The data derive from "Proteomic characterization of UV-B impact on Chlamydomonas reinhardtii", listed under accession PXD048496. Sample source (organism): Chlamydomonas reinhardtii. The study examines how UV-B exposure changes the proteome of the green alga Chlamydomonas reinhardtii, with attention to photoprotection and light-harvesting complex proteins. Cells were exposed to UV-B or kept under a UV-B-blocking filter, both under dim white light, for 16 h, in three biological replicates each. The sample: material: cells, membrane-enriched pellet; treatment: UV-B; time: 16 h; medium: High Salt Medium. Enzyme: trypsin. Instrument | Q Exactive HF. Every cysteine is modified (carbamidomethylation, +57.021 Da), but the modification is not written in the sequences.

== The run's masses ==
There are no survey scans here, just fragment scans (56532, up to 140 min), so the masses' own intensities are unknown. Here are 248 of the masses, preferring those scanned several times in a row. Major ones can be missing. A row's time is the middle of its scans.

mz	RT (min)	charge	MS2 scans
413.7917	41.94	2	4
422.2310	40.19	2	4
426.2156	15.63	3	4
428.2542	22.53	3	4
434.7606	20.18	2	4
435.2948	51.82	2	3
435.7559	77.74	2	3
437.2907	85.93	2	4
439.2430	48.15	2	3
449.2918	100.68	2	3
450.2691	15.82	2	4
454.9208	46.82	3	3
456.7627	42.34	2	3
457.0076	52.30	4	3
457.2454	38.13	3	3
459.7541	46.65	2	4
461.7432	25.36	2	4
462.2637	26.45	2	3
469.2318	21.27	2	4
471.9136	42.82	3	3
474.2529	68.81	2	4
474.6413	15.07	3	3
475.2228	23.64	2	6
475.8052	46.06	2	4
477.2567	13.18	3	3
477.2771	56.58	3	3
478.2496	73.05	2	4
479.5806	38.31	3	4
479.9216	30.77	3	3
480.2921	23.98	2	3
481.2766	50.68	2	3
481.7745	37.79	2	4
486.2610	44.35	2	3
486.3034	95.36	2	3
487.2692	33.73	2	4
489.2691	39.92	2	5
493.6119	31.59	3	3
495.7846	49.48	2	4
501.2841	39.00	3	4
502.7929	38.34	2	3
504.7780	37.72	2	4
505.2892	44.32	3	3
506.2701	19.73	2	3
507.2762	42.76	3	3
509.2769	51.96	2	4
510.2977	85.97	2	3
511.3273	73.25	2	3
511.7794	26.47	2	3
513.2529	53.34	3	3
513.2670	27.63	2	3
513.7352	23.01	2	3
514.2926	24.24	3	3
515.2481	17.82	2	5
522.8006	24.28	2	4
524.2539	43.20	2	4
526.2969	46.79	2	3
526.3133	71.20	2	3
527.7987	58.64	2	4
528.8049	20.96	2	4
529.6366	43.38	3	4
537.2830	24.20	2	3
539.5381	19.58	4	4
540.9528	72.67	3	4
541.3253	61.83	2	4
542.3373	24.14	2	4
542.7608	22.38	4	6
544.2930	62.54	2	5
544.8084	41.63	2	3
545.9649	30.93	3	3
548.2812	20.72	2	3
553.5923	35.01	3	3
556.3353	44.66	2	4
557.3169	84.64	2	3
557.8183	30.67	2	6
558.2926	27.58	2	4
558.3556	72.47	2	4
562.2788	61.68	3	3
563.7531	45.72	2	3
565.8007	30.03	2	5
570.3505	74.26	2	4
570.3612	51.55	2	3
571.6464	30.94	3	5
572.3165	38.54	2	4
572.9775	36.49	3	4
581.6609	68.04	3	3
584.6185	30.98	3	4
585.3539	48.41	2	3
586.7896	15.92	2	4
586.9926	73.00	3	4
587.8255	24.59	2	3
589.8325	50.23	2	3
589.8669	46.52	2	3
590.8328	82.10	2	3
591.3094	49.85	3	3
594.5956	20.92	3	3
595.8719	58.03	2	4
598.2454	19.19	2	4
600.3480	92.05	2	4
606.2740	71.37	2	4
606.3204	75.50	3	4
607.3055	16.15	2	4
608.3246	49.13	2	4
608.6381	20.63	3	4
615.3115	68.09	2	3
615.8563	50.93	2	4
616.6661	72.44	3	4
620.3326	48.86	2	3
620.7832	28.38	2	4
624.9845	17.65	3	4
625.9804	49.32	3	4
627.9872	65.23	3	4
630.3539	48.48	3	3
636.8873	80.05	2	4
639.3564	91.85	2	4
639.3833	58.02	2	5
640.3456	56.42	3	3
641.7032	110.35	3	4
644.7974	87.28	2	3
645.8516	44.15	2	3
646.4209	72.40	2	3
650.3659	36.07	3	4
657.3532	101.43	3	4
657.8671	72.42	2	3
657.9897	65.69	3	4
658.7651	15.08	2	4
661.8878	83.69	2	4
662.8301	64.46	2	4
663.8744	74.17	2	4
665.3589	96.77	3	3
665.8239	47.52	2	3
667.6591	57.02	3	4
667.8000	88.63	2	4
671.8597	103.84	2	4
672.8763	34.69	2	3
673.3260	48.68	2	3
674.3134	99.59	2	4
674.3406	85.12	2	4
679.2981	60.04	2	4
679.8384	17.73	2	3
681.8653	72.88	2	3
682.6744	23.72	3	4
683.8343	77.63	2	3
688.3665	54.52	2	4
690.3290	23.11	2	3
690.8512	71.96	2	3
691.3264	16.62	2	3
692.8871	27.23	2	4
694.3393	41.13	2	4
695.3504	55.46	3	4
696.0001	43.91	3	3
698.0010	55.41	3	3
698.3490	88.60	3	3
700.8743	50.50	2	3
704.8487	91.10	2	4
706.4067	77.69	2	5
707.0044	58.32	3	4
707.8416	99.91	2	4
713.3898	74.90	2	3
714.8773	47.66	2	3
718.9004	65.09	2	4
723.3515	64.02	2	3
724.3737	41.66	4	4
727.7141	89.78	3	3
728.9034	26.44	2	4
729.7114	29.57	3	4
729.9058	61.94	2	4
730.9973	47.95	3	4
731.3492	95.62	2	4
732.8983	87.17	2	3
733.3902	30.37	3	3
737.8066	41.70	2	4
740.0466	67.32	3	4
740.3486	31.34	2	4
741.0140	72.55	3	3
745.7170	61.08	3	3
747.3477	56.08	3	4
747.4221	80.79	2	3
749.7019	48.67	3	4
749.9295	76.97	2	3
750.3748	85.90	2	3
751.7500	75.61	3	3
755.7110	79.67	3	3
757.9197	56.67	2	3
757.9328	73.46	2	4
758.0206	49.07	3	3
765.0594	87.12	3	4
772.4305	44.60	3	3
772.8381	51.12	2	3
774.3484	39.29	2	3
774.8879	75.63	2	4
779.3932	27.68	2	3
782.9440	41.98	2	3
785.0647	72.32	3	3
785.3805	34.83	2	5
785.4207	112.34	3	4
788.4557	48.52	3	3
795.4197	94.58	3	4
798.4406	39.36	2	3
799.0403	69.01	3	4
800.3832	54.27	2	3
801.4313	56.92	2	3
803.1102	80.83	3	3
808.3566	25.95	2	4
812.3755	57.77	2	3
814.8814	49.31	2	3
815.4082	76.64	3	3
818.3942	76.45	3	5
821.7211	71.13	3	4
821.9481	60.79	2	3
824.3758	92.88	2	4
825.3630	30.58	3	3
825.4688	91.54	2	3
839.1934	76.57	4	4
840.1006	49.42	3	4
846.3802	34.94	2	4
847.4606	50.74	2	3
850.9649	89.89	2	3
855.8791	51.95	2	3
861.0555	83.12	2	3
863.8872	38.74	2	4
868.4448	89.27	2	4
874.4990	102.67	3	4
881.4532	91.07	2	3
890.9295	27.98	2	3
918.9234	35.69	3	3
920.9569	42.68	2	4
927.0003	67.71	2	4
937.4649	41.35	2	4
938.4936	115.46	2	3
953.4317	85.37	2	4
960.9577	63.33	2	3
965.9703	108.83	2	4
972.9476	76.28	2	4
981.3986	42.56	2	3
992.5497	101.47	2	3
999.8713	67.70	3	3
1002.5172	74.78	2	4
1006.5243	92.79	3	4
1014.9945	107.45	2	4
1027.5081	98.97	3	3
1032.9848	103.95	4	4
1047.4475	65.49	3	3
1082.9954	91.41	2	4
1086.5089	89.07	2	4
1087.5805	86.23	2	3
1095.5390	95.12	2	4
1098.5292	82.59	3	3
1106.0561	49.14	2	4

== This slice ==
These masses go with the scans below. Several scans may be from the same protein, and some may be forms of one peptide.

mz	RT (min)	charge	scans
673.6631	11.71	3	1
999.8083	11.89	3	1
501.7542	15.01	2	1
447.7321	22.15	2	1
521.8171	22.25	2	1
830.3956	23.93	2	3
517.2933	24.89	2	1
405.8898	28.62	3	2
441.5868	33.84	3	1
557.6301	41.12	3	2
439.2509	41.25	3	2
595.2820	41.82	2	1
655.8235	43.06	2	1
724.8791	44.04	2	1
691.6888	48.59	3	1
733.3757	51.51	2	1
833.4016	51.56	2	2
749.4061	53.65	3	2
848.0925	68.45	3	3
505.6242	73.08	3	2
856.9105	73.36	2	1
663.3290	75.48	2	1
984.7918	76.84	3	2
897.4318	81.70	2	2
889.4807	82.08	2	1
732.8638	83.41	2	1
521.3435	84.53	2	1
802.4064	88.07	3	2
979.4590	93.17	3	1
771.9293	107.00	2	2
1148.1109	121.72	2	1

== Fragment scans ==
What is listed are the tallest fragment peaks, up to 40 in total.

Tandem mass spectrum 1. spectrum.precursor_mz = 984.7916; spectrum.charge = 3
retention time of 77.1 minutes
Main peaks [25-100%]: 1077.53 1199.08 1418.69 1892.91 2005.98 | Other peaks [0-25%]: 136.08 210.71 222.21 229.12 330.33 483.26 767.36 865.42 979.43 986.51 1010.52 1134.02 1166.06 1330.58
Fragment ions: y4 at 483.26, y12 at 1418.69, y13^2 at 767.36, y19^2 at 1166.06, b2 at 229.12, y8-NH3 at 1010.52, y16-CH4SO at 1892.91, y17-CH4SO at 2005.98, b8-NH3 at 979.43, immonium Y at 136.08
ID: LDYTENFLYM(ox)LDGGYNPQYRPNPR (toss-up)
Source protein: Citrate synthase (CHLRE_03g149100v5, A0A2K3DVJ7), if the peptide is right

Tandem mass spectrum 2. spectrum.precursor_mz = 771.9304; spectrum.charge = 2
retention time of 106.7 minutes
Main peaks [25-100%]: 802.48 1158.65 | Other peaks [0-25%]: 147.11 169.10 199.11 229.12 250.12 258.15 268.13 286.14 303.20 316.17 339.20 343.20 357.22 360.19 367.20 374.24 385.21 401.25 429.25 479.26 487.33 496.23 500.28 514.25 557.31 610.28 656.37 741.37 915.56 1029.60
Fragment ions: y1 at 147.11, y3 at 303.20, y4 at 374.24, y5 at 487.33, y8 at 802.48, y9 at 915.56, y10 at 1029.60, y11 at 1158.65, b2 at 199.11, b3 at 286.14, b4 at 385.21, b5 at 514.25, b7 at 741.37, y4-NH3 at 357.22, b3-H2O at 268.13, b4-H2O at 367.20, b5-H2O at 496.23, b6-H2O at 610.28, a3 at 258.15, int. PA at 169.10, int. VE at 229.12, int. PAF at 316.17, int. IPAF at 429.25, int. PAFIA at 500.28, int. PAFIAG at 557.31
ID: (fo)-IGSVENIPAFIAGVK (very likely)
Source protein: Citrate synthase (CHLRE_03g149100v5, A0A2K3DVJ7)

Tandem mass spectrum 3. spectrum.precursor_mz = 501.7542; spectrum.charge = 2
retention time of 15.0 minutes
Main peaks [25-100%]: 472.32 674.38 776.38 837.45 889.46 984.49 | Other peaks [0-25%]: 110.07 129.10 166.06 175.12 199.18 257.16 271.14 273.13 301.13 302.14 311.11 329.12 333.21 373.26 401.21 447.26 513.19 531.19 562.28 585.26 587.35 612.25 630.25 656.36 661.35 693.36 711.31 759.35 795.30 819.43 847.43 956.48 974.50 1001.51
Fragment ions: y1 at 175.12, y3 at 373.26, y4 at 472.32, y5 at 587.35, y6 at 674.38, y7 at 837.45, b1 at 166.06, b2 at 329.12, b5 at 630.25, y2-NH3 at 257.16, y7-H2O at 819.43, b2-H2O at 311.11, b5-H2O at 612.25, b6-H2O at 711.31, a2 at 301.13, int. SDV at 302.14, int. SDVV at 401.21, immonium H at 110.07
ID: (fo)-HYSDVVVR (very likely)
Source protein: Citrate synthase (CHLRE_03g149100v5, A0A2K3DVJ7)

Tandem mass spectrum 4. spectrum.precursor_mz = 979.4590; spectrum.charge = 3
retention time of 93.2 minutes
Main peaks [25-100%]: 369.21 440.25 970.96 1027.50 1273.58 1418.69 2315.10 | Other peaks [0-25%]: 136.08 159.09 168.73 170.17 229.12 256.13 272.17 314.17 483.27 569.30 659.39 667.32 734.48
Fragment ions: y2 at 272.17, y4 at 483.27, y12 at 1418.69, y16^2 at 970.96, y17^2 at 1027.50, y19 at 2315.10, b2 at 229.12, immonium Y at 136.08
ID: LDYTENFLYMLDGGYNPQYRPNPR (very likely)
Source protein: Citrate synthase (CHLRE_03g149100v5, A0A2K3DVJ7)

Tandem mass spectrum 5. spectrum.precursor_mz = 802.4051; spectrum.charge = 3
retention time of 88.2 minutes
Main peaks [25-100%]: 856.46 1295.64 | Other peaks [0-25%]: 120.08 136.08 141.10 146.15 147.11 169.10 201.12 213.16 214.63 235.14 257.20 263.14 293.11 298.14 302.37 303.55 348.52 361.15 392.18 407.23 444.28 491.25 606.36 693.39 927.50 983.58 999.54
Fragment ions: y1 at 147.11, y5 at 606.36, y6 at 693.39, y7 at 856.46, y8 at 927.50, y12 at 1295.64, b2 at 263.14, b3 at 392.18, b4 at 491.25, a2 at 235.14, int. PA-CO at 141.10, int. PA at 169.10, int. VL at 213.16, int. YE at 293.11, int. PAE at 298.14, immonium F at 120.08, immonium Y at 136.08
ID: VYEVLQNYTPAEAAYSFAQLK (very likely)
Source protein: Uncharacterized protein (CHLRE_03g164700v5, A0A2K3DWN5)

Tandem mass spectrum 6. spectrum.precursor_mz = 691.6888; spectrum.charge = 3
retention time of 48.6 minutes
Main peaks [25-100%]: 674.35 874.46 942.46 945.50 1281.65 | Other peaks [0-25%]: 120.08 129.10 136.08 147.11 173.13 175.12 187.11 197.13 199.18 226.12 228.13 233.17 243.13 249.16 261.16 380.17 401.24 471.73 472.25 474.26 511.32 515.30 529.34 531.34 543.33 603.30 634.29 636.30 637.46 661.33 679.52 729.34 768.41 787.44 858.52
Fragment ions: y1 at 175.12, y4 at 474.26, y5 at 603.30, y6 at 674.35, y7 at 787.44, y8 at 874.46, y9 at 945.50, b9 at 942.46, b9^2 at 471.73, int. VS at 187.11, int. EL at 243.13
ID: KVAEENGVDVSASIAELEGR (very likely)
Source protein: acetyl-CoA carboxytransferase (CHLRE_12g519100v5, A8J646)

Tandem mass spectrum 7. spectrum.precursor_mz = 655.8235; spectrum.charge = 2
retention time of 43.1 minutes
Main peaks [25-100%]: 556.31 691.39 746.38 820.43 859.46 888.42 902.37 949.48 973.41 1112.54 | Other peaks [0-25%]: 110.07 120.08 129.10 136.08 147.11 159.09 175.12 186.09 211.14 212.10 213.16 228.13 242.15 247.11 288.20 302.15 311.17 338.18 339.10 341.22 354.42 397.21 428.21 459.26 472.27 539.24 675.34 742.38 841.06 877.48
Fragment ions: y1 at 175.12, y7 at 691.39, y8 at 820.43, y9 at 949.48, y10 at 1112.54, int. GAI at 242.15, immonium F at 120.08, immonium Y at 136.08
ID: TPYEEFAGAIGR (very likely)
Source protein: Uncharacterized protein (CHLRE_04g221250v5, A0A2K3DU99)

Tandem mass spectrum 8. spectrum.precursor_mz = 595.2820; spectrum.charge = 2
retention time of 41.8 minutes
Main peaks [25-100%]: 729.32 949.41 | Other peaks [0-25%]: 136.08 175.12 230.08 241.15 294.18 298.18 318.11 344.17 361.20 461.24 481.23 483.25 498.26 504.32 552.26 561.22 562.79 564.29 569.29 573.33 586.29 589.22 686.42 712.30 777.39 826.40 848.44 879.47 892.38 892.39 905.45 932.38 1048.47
Fragment ions: y1 at 175.12, y2 at 361.20, y3 at 498.26, y4 at 569.29, y5 at 729.32, y6 at 892.39, y7 at 949.41, y8 at 1048.47, b2 at 241.15, b3 at 298.18, b4 at 461.24, y2-NH3 at 344.17, y3-NH3 at 481.23, y4-NH3 at 552.26, y5-NH3 at 712.30, y7-NH3 at 932.38, immonium Y at 136.08
ID: (fo)-IVGYCAHWR (very likely)
Source protein: Citrate synthase (CHLRE_03g149100v5, A0A2K3DVJ7)

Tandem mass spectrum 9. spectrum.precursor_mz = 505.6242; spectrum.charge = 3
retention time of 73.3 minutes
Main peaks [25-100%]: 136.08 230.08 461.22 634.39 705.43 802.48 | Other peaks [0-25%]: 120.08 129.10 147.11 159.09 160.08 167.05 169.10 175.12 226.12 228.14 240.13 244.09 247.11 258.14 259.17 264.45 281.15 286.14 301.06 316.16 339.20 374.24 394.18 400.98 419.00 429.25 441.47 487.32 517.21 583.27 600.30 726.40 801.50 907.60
Relative to scan 2, the neutral mass is about 28.00 Da lighter. Shared peaks include that scan's y1, y4, y5 and y8. Shifted by that mass: scan 2's b3 to 258.14.
Fragment ions: y1 at 147.11, y4 at 374.24, y5 at 487.32, y6 at 634.39, y7 at 705.43, y8 at 802.48, b3 at 258.14, b6 at 600.30, y1-H2O at 129.10, b3-H2O at 240.13, b4-H2O at 339.20, b6-NH3 at 583.27, int. PA at 169.10, int. NI at 228.14, int. EN at 244.09, int. PAF at 316.16, int. IPAF at 429.25, immonium F at 120.08
ID: IGSVENIPAFIAGVK (near certain)
Source protein: Citrate synthase (CHLRE_03g149100v5, A0A2K3DVJ7)

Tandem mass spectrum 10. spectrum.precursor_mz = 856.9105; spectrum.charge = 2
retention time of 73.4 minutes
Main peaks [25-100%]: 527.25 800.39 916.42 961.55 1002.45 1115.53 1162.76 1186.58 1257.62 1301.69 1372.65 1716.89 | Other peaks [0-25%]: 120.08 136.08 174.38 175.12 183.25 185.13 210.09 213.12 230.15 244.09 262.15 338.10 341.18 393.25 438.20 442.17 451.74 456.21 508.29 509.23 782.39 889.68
Fragment ions: y1 at 175.12, y2 at 262.15, y4 at 508.29, y6 at 800.39, y8 at 1002.45, y9 at 1115.53, y10 at 1186.58, y11 at 1257.62, y12 at 1372.65, b2 at 213.12, b3 at 341.18, b4 at 456.21, b5 at 527.25, y6-H2O at 782.39, b4-H2O at 438.20, b5-H2O at 509.23, a2 at 185.13, int. QD at 244.09, immonium F at 120.08, immonium Y at 136.08
ID: (fo)-ALQDAALSDEYFVSR (likely)
Source protein: Citrate synthase (CHLRE_03g149100v5, A0A2K3DVJ7), if the peptide is right

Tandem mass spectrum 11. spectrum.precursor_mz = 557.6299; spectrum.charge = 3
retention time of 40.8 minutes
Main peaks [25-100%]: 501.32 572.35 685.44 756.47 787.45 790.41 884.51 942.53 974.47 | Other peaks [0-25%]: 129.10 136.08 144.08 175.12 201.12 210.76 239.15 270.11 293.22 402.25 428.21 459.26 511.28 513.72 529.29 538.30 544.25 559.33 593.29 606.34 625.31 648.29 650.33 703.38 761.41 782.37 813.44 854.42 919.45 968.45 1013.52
Fragment ions: y1 at 175.12, y3 at 402.25, y4 at 501.32, y5 at 572.35, y6 at 685.44, y7 at 756.47, y9 at 942.53, b5 at 544.25, int. ELGQ at 428.21
ID: TAEELGQGEAIAVNLR (near certain)
Source protein: acetyl-CoA carboxytransferase (CHLRE_12g519100v5, A8J646)

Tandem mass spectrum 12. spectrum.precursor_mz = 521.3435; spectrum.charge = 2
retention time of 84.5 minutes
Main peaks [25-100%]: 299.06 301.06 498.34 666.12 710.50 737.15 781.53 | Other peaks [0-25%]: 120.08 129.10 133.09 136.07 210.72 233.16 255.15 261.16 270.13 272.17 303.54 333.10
Fragment ions: y2 at 272.17, y4 at 498.34, y6 at 710.50, y7 at 781.53, b2 at 261.16, y2-NH3 at 255.15, a2 at 233.16, immonium F at 120.08
ID: FLALVLLPR (near certain)
Source protein: Bystin (CHLRE_01g063267v5, A0A2K3E8G9)

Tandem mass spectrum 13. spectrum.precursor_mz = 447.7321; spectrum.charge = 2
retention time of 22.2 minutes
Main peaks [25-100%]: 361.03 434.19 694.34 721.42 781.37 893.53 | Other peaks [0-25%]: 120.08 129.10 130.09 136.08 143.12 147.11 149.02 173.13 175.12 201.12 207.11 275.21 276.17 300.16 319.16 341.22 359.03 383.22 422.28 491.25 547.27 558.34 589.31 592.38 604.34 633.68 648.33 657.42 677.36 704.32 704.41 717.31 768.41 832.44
Fragment ions: y1 at 147.11, y3 at 319.16, y4 at 434.19, y5 at 547.27, y6 at 694.34, y7 at 781.37, b2 at 201.12, y1-H2O at 129.10, y1-NH3 at 130.09, a2 at 173.13, immonium F at 120.08
ID: ISFIDGDK (near certain)
Source protein: Citrate synthase (CHLRE_03g149100v5, A0A2K3DVJ7)

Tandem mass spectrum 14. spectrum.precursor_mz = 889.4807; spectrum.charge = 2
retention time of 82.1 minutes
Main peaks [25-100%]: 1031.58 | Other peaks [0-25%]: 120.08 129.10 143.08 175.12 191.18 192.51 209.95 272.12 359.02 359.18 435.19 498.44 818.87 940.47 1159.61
Fragment ions: y1 at 175.12, y9 at 1031.58, b2 at 143.08, b3 at 272.12, b4 at 435.19, b9-NH3 at 940.47
ID: AAEYALQPLIEAGYLR (very likely)
Source protein: Aldehyde dehydrogenase domain-containing protein (CHLRE_12g501050v5, A0A2K3D385)

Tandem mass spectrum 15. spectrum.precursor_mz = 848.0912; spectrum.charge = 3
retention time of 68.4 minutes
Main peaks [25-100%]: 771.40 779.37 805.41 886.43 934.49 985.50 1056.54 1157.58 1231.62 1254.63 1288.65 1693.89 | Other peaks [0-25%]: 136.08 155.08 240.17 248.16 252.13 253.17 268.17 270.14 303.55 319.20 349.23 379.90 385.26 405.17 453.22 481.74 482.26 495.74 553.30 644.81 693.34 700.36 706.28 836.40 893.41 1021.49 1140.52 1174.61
Fragment ions: none
ID: none found

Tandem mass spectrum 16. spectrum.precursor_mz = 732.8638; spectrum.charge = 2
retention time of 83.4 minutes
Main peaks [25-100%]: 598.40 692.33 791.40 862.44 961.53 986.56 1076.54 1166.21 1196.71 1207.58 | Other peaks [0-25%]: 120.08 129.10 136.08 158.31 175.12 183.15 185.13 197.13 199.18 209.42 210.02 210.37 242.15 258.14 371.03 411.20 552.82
Fragment ions: y1 at 175.12, y6 at 692.33, y7 at 791.40, y8 at 862.44, y10 at 1076.54, y11 at 1207.58, b3 at 258.14
ID: SGIMDVAVSMVEAR (near certain)
Source protein: acetyl-CoA carboxytransferase (CHLRE_12g519100v5, A8J646)

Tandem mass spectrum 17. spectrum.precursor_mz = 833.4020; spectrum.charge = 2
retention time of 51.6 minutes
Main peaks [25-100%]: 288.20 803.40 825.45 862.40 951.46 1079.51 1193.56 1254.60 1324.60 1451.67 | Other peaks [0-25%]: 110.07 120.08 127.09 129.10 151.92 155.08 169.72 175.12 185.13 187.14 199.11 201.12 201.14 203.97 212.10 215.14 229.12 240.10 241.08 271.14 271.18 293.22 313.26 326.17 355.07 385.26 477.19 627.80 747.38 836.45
Fragment ions: y1 at 175.12, y2 at 288.20, y6 at 836.45, y7 at 951.46, y8 at 1079.51, y9 at 1193.56, y11 at 1451.67, b2 at 215.14, y2-NH3 at 271.18, b3-H2O at 326.17, a2 at 187.14, immonium F at 120.08
ID: TLEENQDFCQLLR (near certain)
Source protein: Protein-serine/threonine kinase (pdk, Q94EY4)

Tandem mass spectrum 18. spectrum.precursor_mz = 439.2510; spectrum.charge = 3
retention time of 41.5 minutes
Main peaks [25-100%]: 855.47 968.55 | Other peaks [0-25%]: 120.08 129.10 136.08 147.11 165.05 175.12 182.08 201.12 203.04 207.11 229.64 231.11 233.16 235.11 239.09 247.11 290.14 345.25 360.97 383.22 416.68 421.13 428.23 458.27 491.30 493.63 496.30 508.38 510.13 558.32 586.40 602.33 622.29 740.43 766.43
Relative to scan 13, the neutral mass is about 421.28 Da heavier. The peaks in common include that scan's b2. Shifted by that mass: that scan's y3 to 740.43 (y7 here), y4 to 855.47 (y8 here), y5 to 968.55 (y9 here).
Fragment ions: y1 at 175.12, y5 at 586.40, y7 at 740.43, y8 at 855.47, y8^2 at 428.23, y9 at 968.55, y10^2 at 558.32, b2 at 201.12, int. SF-CO at 207.11, int. SF at 235.11, immonium F at 120.08
ID: ISFIDGD(-h2o)KGILR (likely); alternatively ISFID(-h2o)GDKGILR (long shot)
Source protein: Citrate synthase (CHLRE_03g149100v5, A0A2K3DVJ7)

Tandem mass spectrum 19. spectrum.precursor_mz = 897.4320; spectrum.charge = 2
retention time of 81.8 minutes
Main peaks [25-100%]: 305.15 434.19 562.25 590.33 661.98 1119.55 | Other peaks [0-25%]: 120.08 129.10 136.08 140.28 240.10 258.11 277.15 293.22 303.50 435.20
Fragment ions: y4 at 590.33, y9 at 1119.55, b2 at 305.15, b3 at 434.19, b4 at 562.25, y1-H2O at 129.10, a2 at 277.15, int. EQ-H2O at 240.10, int. EQ at 258.11, immonium Y at 136.08
ID: (fo)-YIEQLVDADEKWEK (toss-up)
Source protein: acetyl-CoA carboxytransferase (CHLRE_12g519100v5, A8J646), if the peptide is right

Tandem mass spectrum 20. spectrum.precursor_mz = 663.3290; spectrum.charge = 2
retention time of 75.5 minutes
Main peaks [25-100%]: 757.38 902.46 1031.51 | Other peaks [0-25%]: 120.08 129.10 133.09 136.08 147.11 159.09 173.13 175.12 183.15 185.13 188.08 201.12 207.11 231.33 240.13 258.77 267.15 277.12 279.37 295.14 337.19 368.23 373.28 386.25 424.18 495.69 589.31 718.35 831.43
Fragment ions: y1 at 175.12, y4 at 589.31, y5 at 718.35, y6 at 831.43, y7 at 902.46, y8 at 1031.51, b2 at 295.14, b3 at 424.18, a2 at 267.15, int. FE at 277.12, immonium F at 120.08, immonium W at 159.09
ID: FFEAIEWVER (near certain)
Source protein: Uncharacterized protein (CHLRE_03g164700v5, A0A2K3DWN5)

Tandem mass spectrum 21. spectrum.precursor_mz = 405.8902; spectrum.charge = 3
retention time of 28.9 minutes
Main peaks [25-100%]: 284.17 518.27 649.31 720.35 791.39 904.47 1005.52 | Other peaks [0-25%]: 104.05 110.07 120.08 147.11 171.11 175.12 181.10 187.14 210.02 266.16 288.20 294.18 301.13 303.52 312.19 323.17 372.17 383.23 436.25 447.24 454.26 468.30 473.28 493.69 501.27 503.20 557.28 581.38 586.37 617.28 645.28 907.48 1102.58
Fragment ions: y1 at 147.11, y2 at 284.17, y3 at 447.24, y4 at 518.27, y5 at 649.31, y6 at 720.35, y7 at 791.39, y8 at 904.47, y9 at 1005.52, y10 at 1102.58, b3 at 312.19, y2-H2O at 266.16, b3-H2O at 294.18, int. YH at 301.13, int. AYH at 372.17, int. PTIA at 383.23, int. PTIAA at 454.26, immonium M at 104.05, immonium H at 110.07
ID: IPTIAAMAYHK (near certain)
Source protein: Citrate synthase (CHLRE_03g149100v5, A0A2K3DVJ7)

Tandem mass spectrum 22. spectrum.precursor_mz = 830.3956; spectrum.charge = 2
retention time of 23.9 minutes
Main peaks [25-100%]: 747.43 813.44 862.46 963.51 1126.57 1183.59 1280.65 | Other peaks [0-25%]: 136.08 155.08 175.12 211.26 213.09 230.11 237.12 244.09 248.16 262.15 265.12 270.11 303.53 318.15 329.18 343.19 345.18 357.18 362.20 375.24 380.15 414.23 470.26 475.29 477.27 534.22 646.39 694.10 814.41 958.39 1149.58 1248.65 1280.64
Fragment ions: y1 at 175.12, y2 at 262.15, y3 at 375.24, y6 at 646.39, y7 at 747.43, y8 at 862.46, y9 at 963.51, y10 at 1126.57, y11 at 1183.59, y12 at 1280.65, b2 at 265.12, b3 at 380.15, b5 at 534.22, a2 at 237.12, int. PG at 155.08, int. DP at 213.09, int. DPG at 270.11, int. PGY at 318.15, immonium Y at 136.08
ID: TYDPGYTN(deam)TTAVISR (near certain)
Source protein: Citrate synthase (CHLRE_03g149100v5, A0A2K3DVJ7)

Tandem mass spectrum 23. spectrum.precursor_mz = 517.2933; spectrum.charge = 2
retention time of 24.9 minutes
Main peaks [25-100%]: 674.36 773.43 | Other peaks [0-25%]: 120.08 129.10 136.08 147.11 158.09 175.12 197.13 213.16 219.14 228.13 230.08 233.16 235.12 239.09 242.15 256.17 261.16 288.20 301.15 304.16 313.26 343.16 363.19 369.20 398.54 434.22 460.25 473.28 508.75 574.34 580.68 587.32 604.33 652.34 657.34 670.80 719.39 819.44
Fragment ions: y1 at 175.12, y4 at 473.28, y5 at 587.32, y6 at 674.36, y7 at 773.43, b2 at 261.16, y1-NH3 at 158.09, y6-NH3 at 657.34, a2 at 233.16, int. NL at 228.13, int. VSN at 301.15, immonium F at 120.08
ID: LFVSNLNAR (near certain)
Source protein: Bystin (CHLRE_01g063267v5, A0A2K3E8G9)

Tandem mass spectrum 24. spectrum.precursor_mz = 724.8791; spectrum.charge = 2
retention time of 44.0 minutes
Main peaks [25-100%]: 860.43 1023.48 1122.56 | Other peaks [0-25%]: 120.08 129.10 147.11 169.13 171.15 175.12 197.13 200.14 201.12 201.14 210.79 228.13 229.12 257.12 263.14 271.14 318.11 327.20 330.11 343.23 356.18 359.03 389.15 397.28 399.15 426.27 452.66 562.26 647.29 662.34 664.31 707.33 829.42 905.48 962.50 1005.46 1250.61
Fragment ions: y1 at 175.12, y5 at 664.31, y7 at 860.43, y8 at 1023.48, y9 at 1122.56, y10 at 1250.61, b3 at 327.20, b4 at 426.27, a2 at 171.15, int. PV-CO at 169.13, int. PV at 197.13, int. VQ-CO at 200.14, int. VT at 201.12, int. VQ at 228.13, int. WSD at 389.15
ID: VVQVYPVTWSDR (near certain)
Source protein: Aldehyde dehydrogenase domain-containing protein (CHLRE_12g501050v5, A0A2K3D385)

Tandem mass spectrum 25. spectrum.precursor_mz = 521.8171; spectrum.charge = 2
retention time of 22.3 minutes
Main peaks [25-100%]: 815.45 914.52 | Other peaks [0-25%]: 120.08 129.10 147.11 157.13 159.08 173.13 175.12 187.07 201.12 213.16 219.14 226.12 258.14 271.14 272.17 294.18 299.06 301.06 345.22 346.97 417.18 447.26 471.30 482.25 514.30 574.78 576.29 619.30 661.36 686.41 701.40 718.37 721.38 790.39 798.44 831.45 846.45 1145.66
Fragment ions: y1 at 175.12, y3 at 345.22, y6 at 686.41, y7 at 815.45, y8 at 914.52, y7-NH3 at 798.44, int. DA at 187.07
ID: KVELLDAVR (near certain)
Source protein: Aldehyde dehydrogenase domain-containing protein (CHLRE_12g501050v5, A0A2K3D385)

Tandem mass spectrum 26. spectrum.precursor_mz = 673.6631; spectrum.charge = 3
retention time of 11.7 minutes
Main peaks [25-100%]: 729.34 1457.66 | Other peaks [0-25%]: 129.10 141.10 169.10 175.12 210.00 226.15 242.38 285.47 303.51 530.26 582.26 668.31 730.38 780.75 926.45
Fragment ions: y1 at 175.12, y4 at 530.26, y6 at 730.38, y13 at 1457.66, y13^2 at 729.34, b2 at 169.10, a2 at 141.10, int. PK at 226.15
ID: APPAPKPGQSDQDVTPEER (very likely)
Source protein: SET domain-containing protein (CHLRE_16g662500v5, A0A2K3CTL7)

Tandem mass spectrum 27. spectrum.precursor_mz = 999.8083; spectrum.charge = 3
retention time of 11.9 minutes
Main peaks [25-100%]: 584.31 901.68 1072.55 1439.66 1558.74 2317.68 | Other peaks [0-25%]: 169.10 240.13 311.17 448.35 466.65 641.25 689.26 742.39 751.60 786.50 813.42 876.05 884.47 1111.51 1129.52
Fragment ions: y6 at 584.31, y8 at 742.39, y9 at 813.42, y10 at 884.47, y12 at 1072.55, y18 at 1558.74, b11 at 1129.52, b15 at 1439.66, b2-NH3 at 240.13, b11-H2O at 1111.51, int. AP at 169.10, int. APAA at 311.17
ID: KQQEAEEAGSAPAAAPSSSGATSAASAPPAGSR (toss-up)
Source protein: Amidase domain-containing protein (CHLRE_02g114850v5, A0A2K3E380), if the peptide is right

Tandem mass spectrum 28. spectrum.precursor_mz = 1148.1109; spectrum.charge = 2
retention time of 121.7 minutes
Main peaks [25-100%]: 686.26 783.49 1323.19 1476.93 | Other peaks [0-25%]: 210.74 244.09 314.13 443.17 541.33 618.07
Fragment ions: y7 at 783.49, b3 at 314.13, b4 at 443.17, b6 at 686.26
ID: (fo)-DVAENEVFPLVGVDPLIEIAK (toss-up)
Source protein: Citrate synthase (CHLRE_03g149100v5, A0A2K3DVJ7), if the peptide is right

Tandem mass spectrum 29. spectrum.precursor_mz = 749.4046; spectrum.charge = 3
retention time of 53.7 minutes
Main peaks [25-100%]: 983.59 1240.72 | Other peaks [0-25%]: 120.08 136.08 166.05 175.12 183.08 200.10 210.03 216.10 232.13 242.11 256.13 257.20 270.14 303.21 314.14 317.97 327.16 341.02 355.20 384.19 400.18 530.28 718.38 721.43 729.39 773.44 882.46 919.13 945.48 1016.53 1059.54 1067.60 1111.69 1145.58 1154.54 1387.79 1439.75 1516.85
Fragment ions: y1 at 175.12, y2 at 303.21, y6 at 773.44, y8 at 983.59, y9 at 1111.69, y10 at 1240.72, y11 at 1387.79, y12 at 1516.85, b2 at 200.10, b3 at 314.14, b2-NH3 at 183.08, int. NT at 216.10, int. EKP at 355.20, immonium F at 120.08
ID: AQNTTTLEFEKPLLELDKR (near certain)
Source protein: acetyl-CoA carboxytransferase (CHLRE_12g519100v5, A8J646)

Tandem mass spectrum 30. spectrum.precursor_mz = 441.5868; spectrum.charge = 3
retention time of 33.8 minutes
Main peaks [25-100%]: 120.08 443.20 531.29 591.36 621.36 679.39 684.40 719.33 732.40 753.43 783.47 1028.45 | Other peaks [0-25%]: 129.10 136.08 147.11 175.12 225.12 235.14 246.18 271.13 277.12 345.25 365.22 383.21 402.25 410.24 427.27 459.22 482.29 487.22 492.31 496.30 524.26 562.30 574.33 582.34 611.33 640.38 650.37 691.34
Fragment ions: y1 at 147.11, y2 at 246.18, y3 at 345.25, y5 at 621.36, b4 at 427.27, b5 at 574.33, y1-H2O at 129.10, y6-NH3 at 732.40, b4-NH3 at 410.24, immonium F at 120.08
ID: KLGQFQEFVVK (near certain)
Source protein: acetyl-CoA carboxytransferase (CHLRE_12g519100v5, A8J646)

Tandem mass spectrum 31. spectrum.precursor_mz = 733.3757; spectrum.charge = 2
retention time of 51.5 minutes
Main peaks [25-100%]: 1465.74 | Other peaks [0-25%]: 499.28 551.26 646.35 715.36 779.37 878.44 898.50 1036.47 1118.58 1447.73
Fragment ions: y8 at 898.50, y10 at 1118.58, b8 at 1036.47, precursor at 1465.74
ID: (fo)-YRGYPIEELAAR (long shot)
Source protein: Citrate synthase (CHLRE_03g149100v5, A0A2K3DVJ7), if the peptide is right

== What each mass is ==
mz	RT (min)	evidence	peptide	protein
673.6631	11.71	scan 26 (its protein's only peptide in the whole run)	APPAPKPGQSDQDVTPEER	SET domain-containing protein (A0A2K3CTL7) (rests on one peptide)
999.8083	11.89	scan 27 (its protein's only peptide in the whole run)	KQQEAEEAGSAPAAAPSSSGATSAASAPPAGSR (uncertain)	Amidase domain-containing protein (A0A2K3E380), if the peptide is right (rests on one peptide)
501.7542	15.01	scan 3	(fo)-HYSDVVVR	Citrate synthase (A0A2K3DVJ7)
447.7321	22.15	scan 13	ISFIDGDK	Citrate synthase (A0A2K3DVJ7)
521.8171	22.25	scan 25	KVELLDAVR	Aldehyde dehydrogenase domain-containing protein (A0A2K3D385)
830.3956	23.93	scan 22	TYDPGYTN(deam)TTAVISR	Citrate synthase (A0A2K3DVJ7)
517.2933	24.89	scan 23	LFVSNLNAR	Bystin (A0A2K3E8G9)
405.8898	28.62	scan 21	IPTIAAMAYHK	Citrate synthase (A0A2K3DVJ7)
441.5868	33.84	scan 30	KLGQFQEFVVK	acetyl-CoA carboxytransferase (A8J646)
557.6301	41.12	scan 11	TAEELGQGEAIAVNLR	acetyl-CoA carboxytransferase (A8J646)
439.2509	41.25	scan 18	ISFIDGD(-h2o)KGILR (site uncertain)	Citrate synthase (A0A2K3DVJ7)
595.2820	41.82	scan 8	(fo)-IVGYCAHWR	Citrate synthase (A0A2K3DVJ7)
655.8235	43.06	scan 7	TPYEEFAGAIGR	Uncharacterized protein (A0A2K3DU99)
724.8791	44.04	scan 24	VVQVYPVTWSDR	Aldehyde dehydrogenase domain-containing protein (A0A2K3D385)
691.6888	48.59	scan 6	KVAEENGVDVSASIAELEGR	acetyl-CoA carboxytransferase (A8J646)
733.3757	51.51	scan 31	(fo)-YRGYPIEELAAR (only a guess)	Citrate synthase (A0A2K3DVJ7), if the peptide is right
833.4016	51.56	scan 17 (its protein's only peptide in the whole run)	TLEENQDFCQLLR	pdk (rests on one peptide)
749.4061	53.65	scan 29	AQNTTTLEFEKPLLELDKR	acetyl-CoA carboxytransferase (A8J646)
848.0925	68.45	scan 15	not assigned	-
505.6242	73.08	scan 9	IGSVENIPAFIAGVK	Citrate synthase (A0A2K3DVJ7)
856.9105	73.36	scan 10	(fo)-ALQDAALSDEYFVSR (uncertain)	Citrate synthase (A0A2K3DVJ7), if the peptide is right
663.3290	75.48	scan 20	FFEAIEWVER	Uncharacterized protein (A0A2K3DWN5)
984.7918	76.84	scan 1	LDYTENFLYM(ox)LDGGYNPQYRPNPR (uncertain)	Citrate synthase (A0A2K3DVJ7), if the peptide is right
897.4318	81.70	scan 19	(fo)-YIEQLVDADEKWEK (only a guess)	acetyl-CoA carboxytransferase (A8J646), if the peptide is right
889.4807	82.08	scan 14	AAEYALQPLIEAGYLR	Aldehyde dehydrogenase domain-containing protein (A0A2K3D385)
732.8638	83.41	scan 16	SGIMDVAVSMVEAR	acetyl-CoA carboxytransferase (A8J646)
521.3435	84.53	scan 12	FLALVLLPR	Bystin (A0A2K3E8G9)
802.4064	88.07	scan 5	VYEVLQNYTPAEAAYSFAQLK	Uncharacterized protein (A0A2K3DWN5)
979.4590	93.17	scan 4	LDYTENFLYMLDGGYNPQYRPNPR	Citrate synthase (A0A2K3DVJ7)
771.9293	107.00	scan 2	(fo)-IGSVENIPAFIAGVK	Citrate synthase (A0A2K3DVJ7)
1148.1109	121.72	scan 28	(fo)-DVAENEVFPLVGVDPLIEIAK (only a guess)	Citrate synthase (A0A2K3DVJ7), if the peptide is right

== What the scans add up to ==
- Scans 2, 3, 4, 8, 9, 13, 18, 21 and 22: 8 peptides of Citrate synthase (CHLRE_03g149100v5, A0A2K3DVJ7). These scans cover residues 77-103, 211-221, 234-257, 321-335, 429-437 and 461-468 of its 495 residues. Scans 1, 10, 28 and 31 may belong here too.
- Scans 5 and 20: 2 peptides of Uncharacterized protein (CHLRE_03g164700v5, A0A2K3DWN5). These scans cover residues 195-204 and 224-244 of its 329 residues.
- Scans 6, 11, 16, 29 and 30: 5 peptides of acetyl-CoA carboxytransferase (CHLRE_12g519100v5, A8J646). These scans cover residues 67-85, 91-110, 235-250, 379-389 and 456-469 of its 498 residues. Scan 19 may belong here too.
- Scans 12 and 23: 2 peptides of Bystin (CHLRE_01g063267v5, A0A2K3E8G9). These scans cover residues 280-288 and 293-301 of its 540 residues.
- Scans 14, 24 and 25: 3 peptides of Aldehyde dehydrogenase domain-containing protein (CHLRE_12g501050v5, A0A2K3D385). These scans cover residues 33-41, 113-124 and 206-221 of its 574 residues.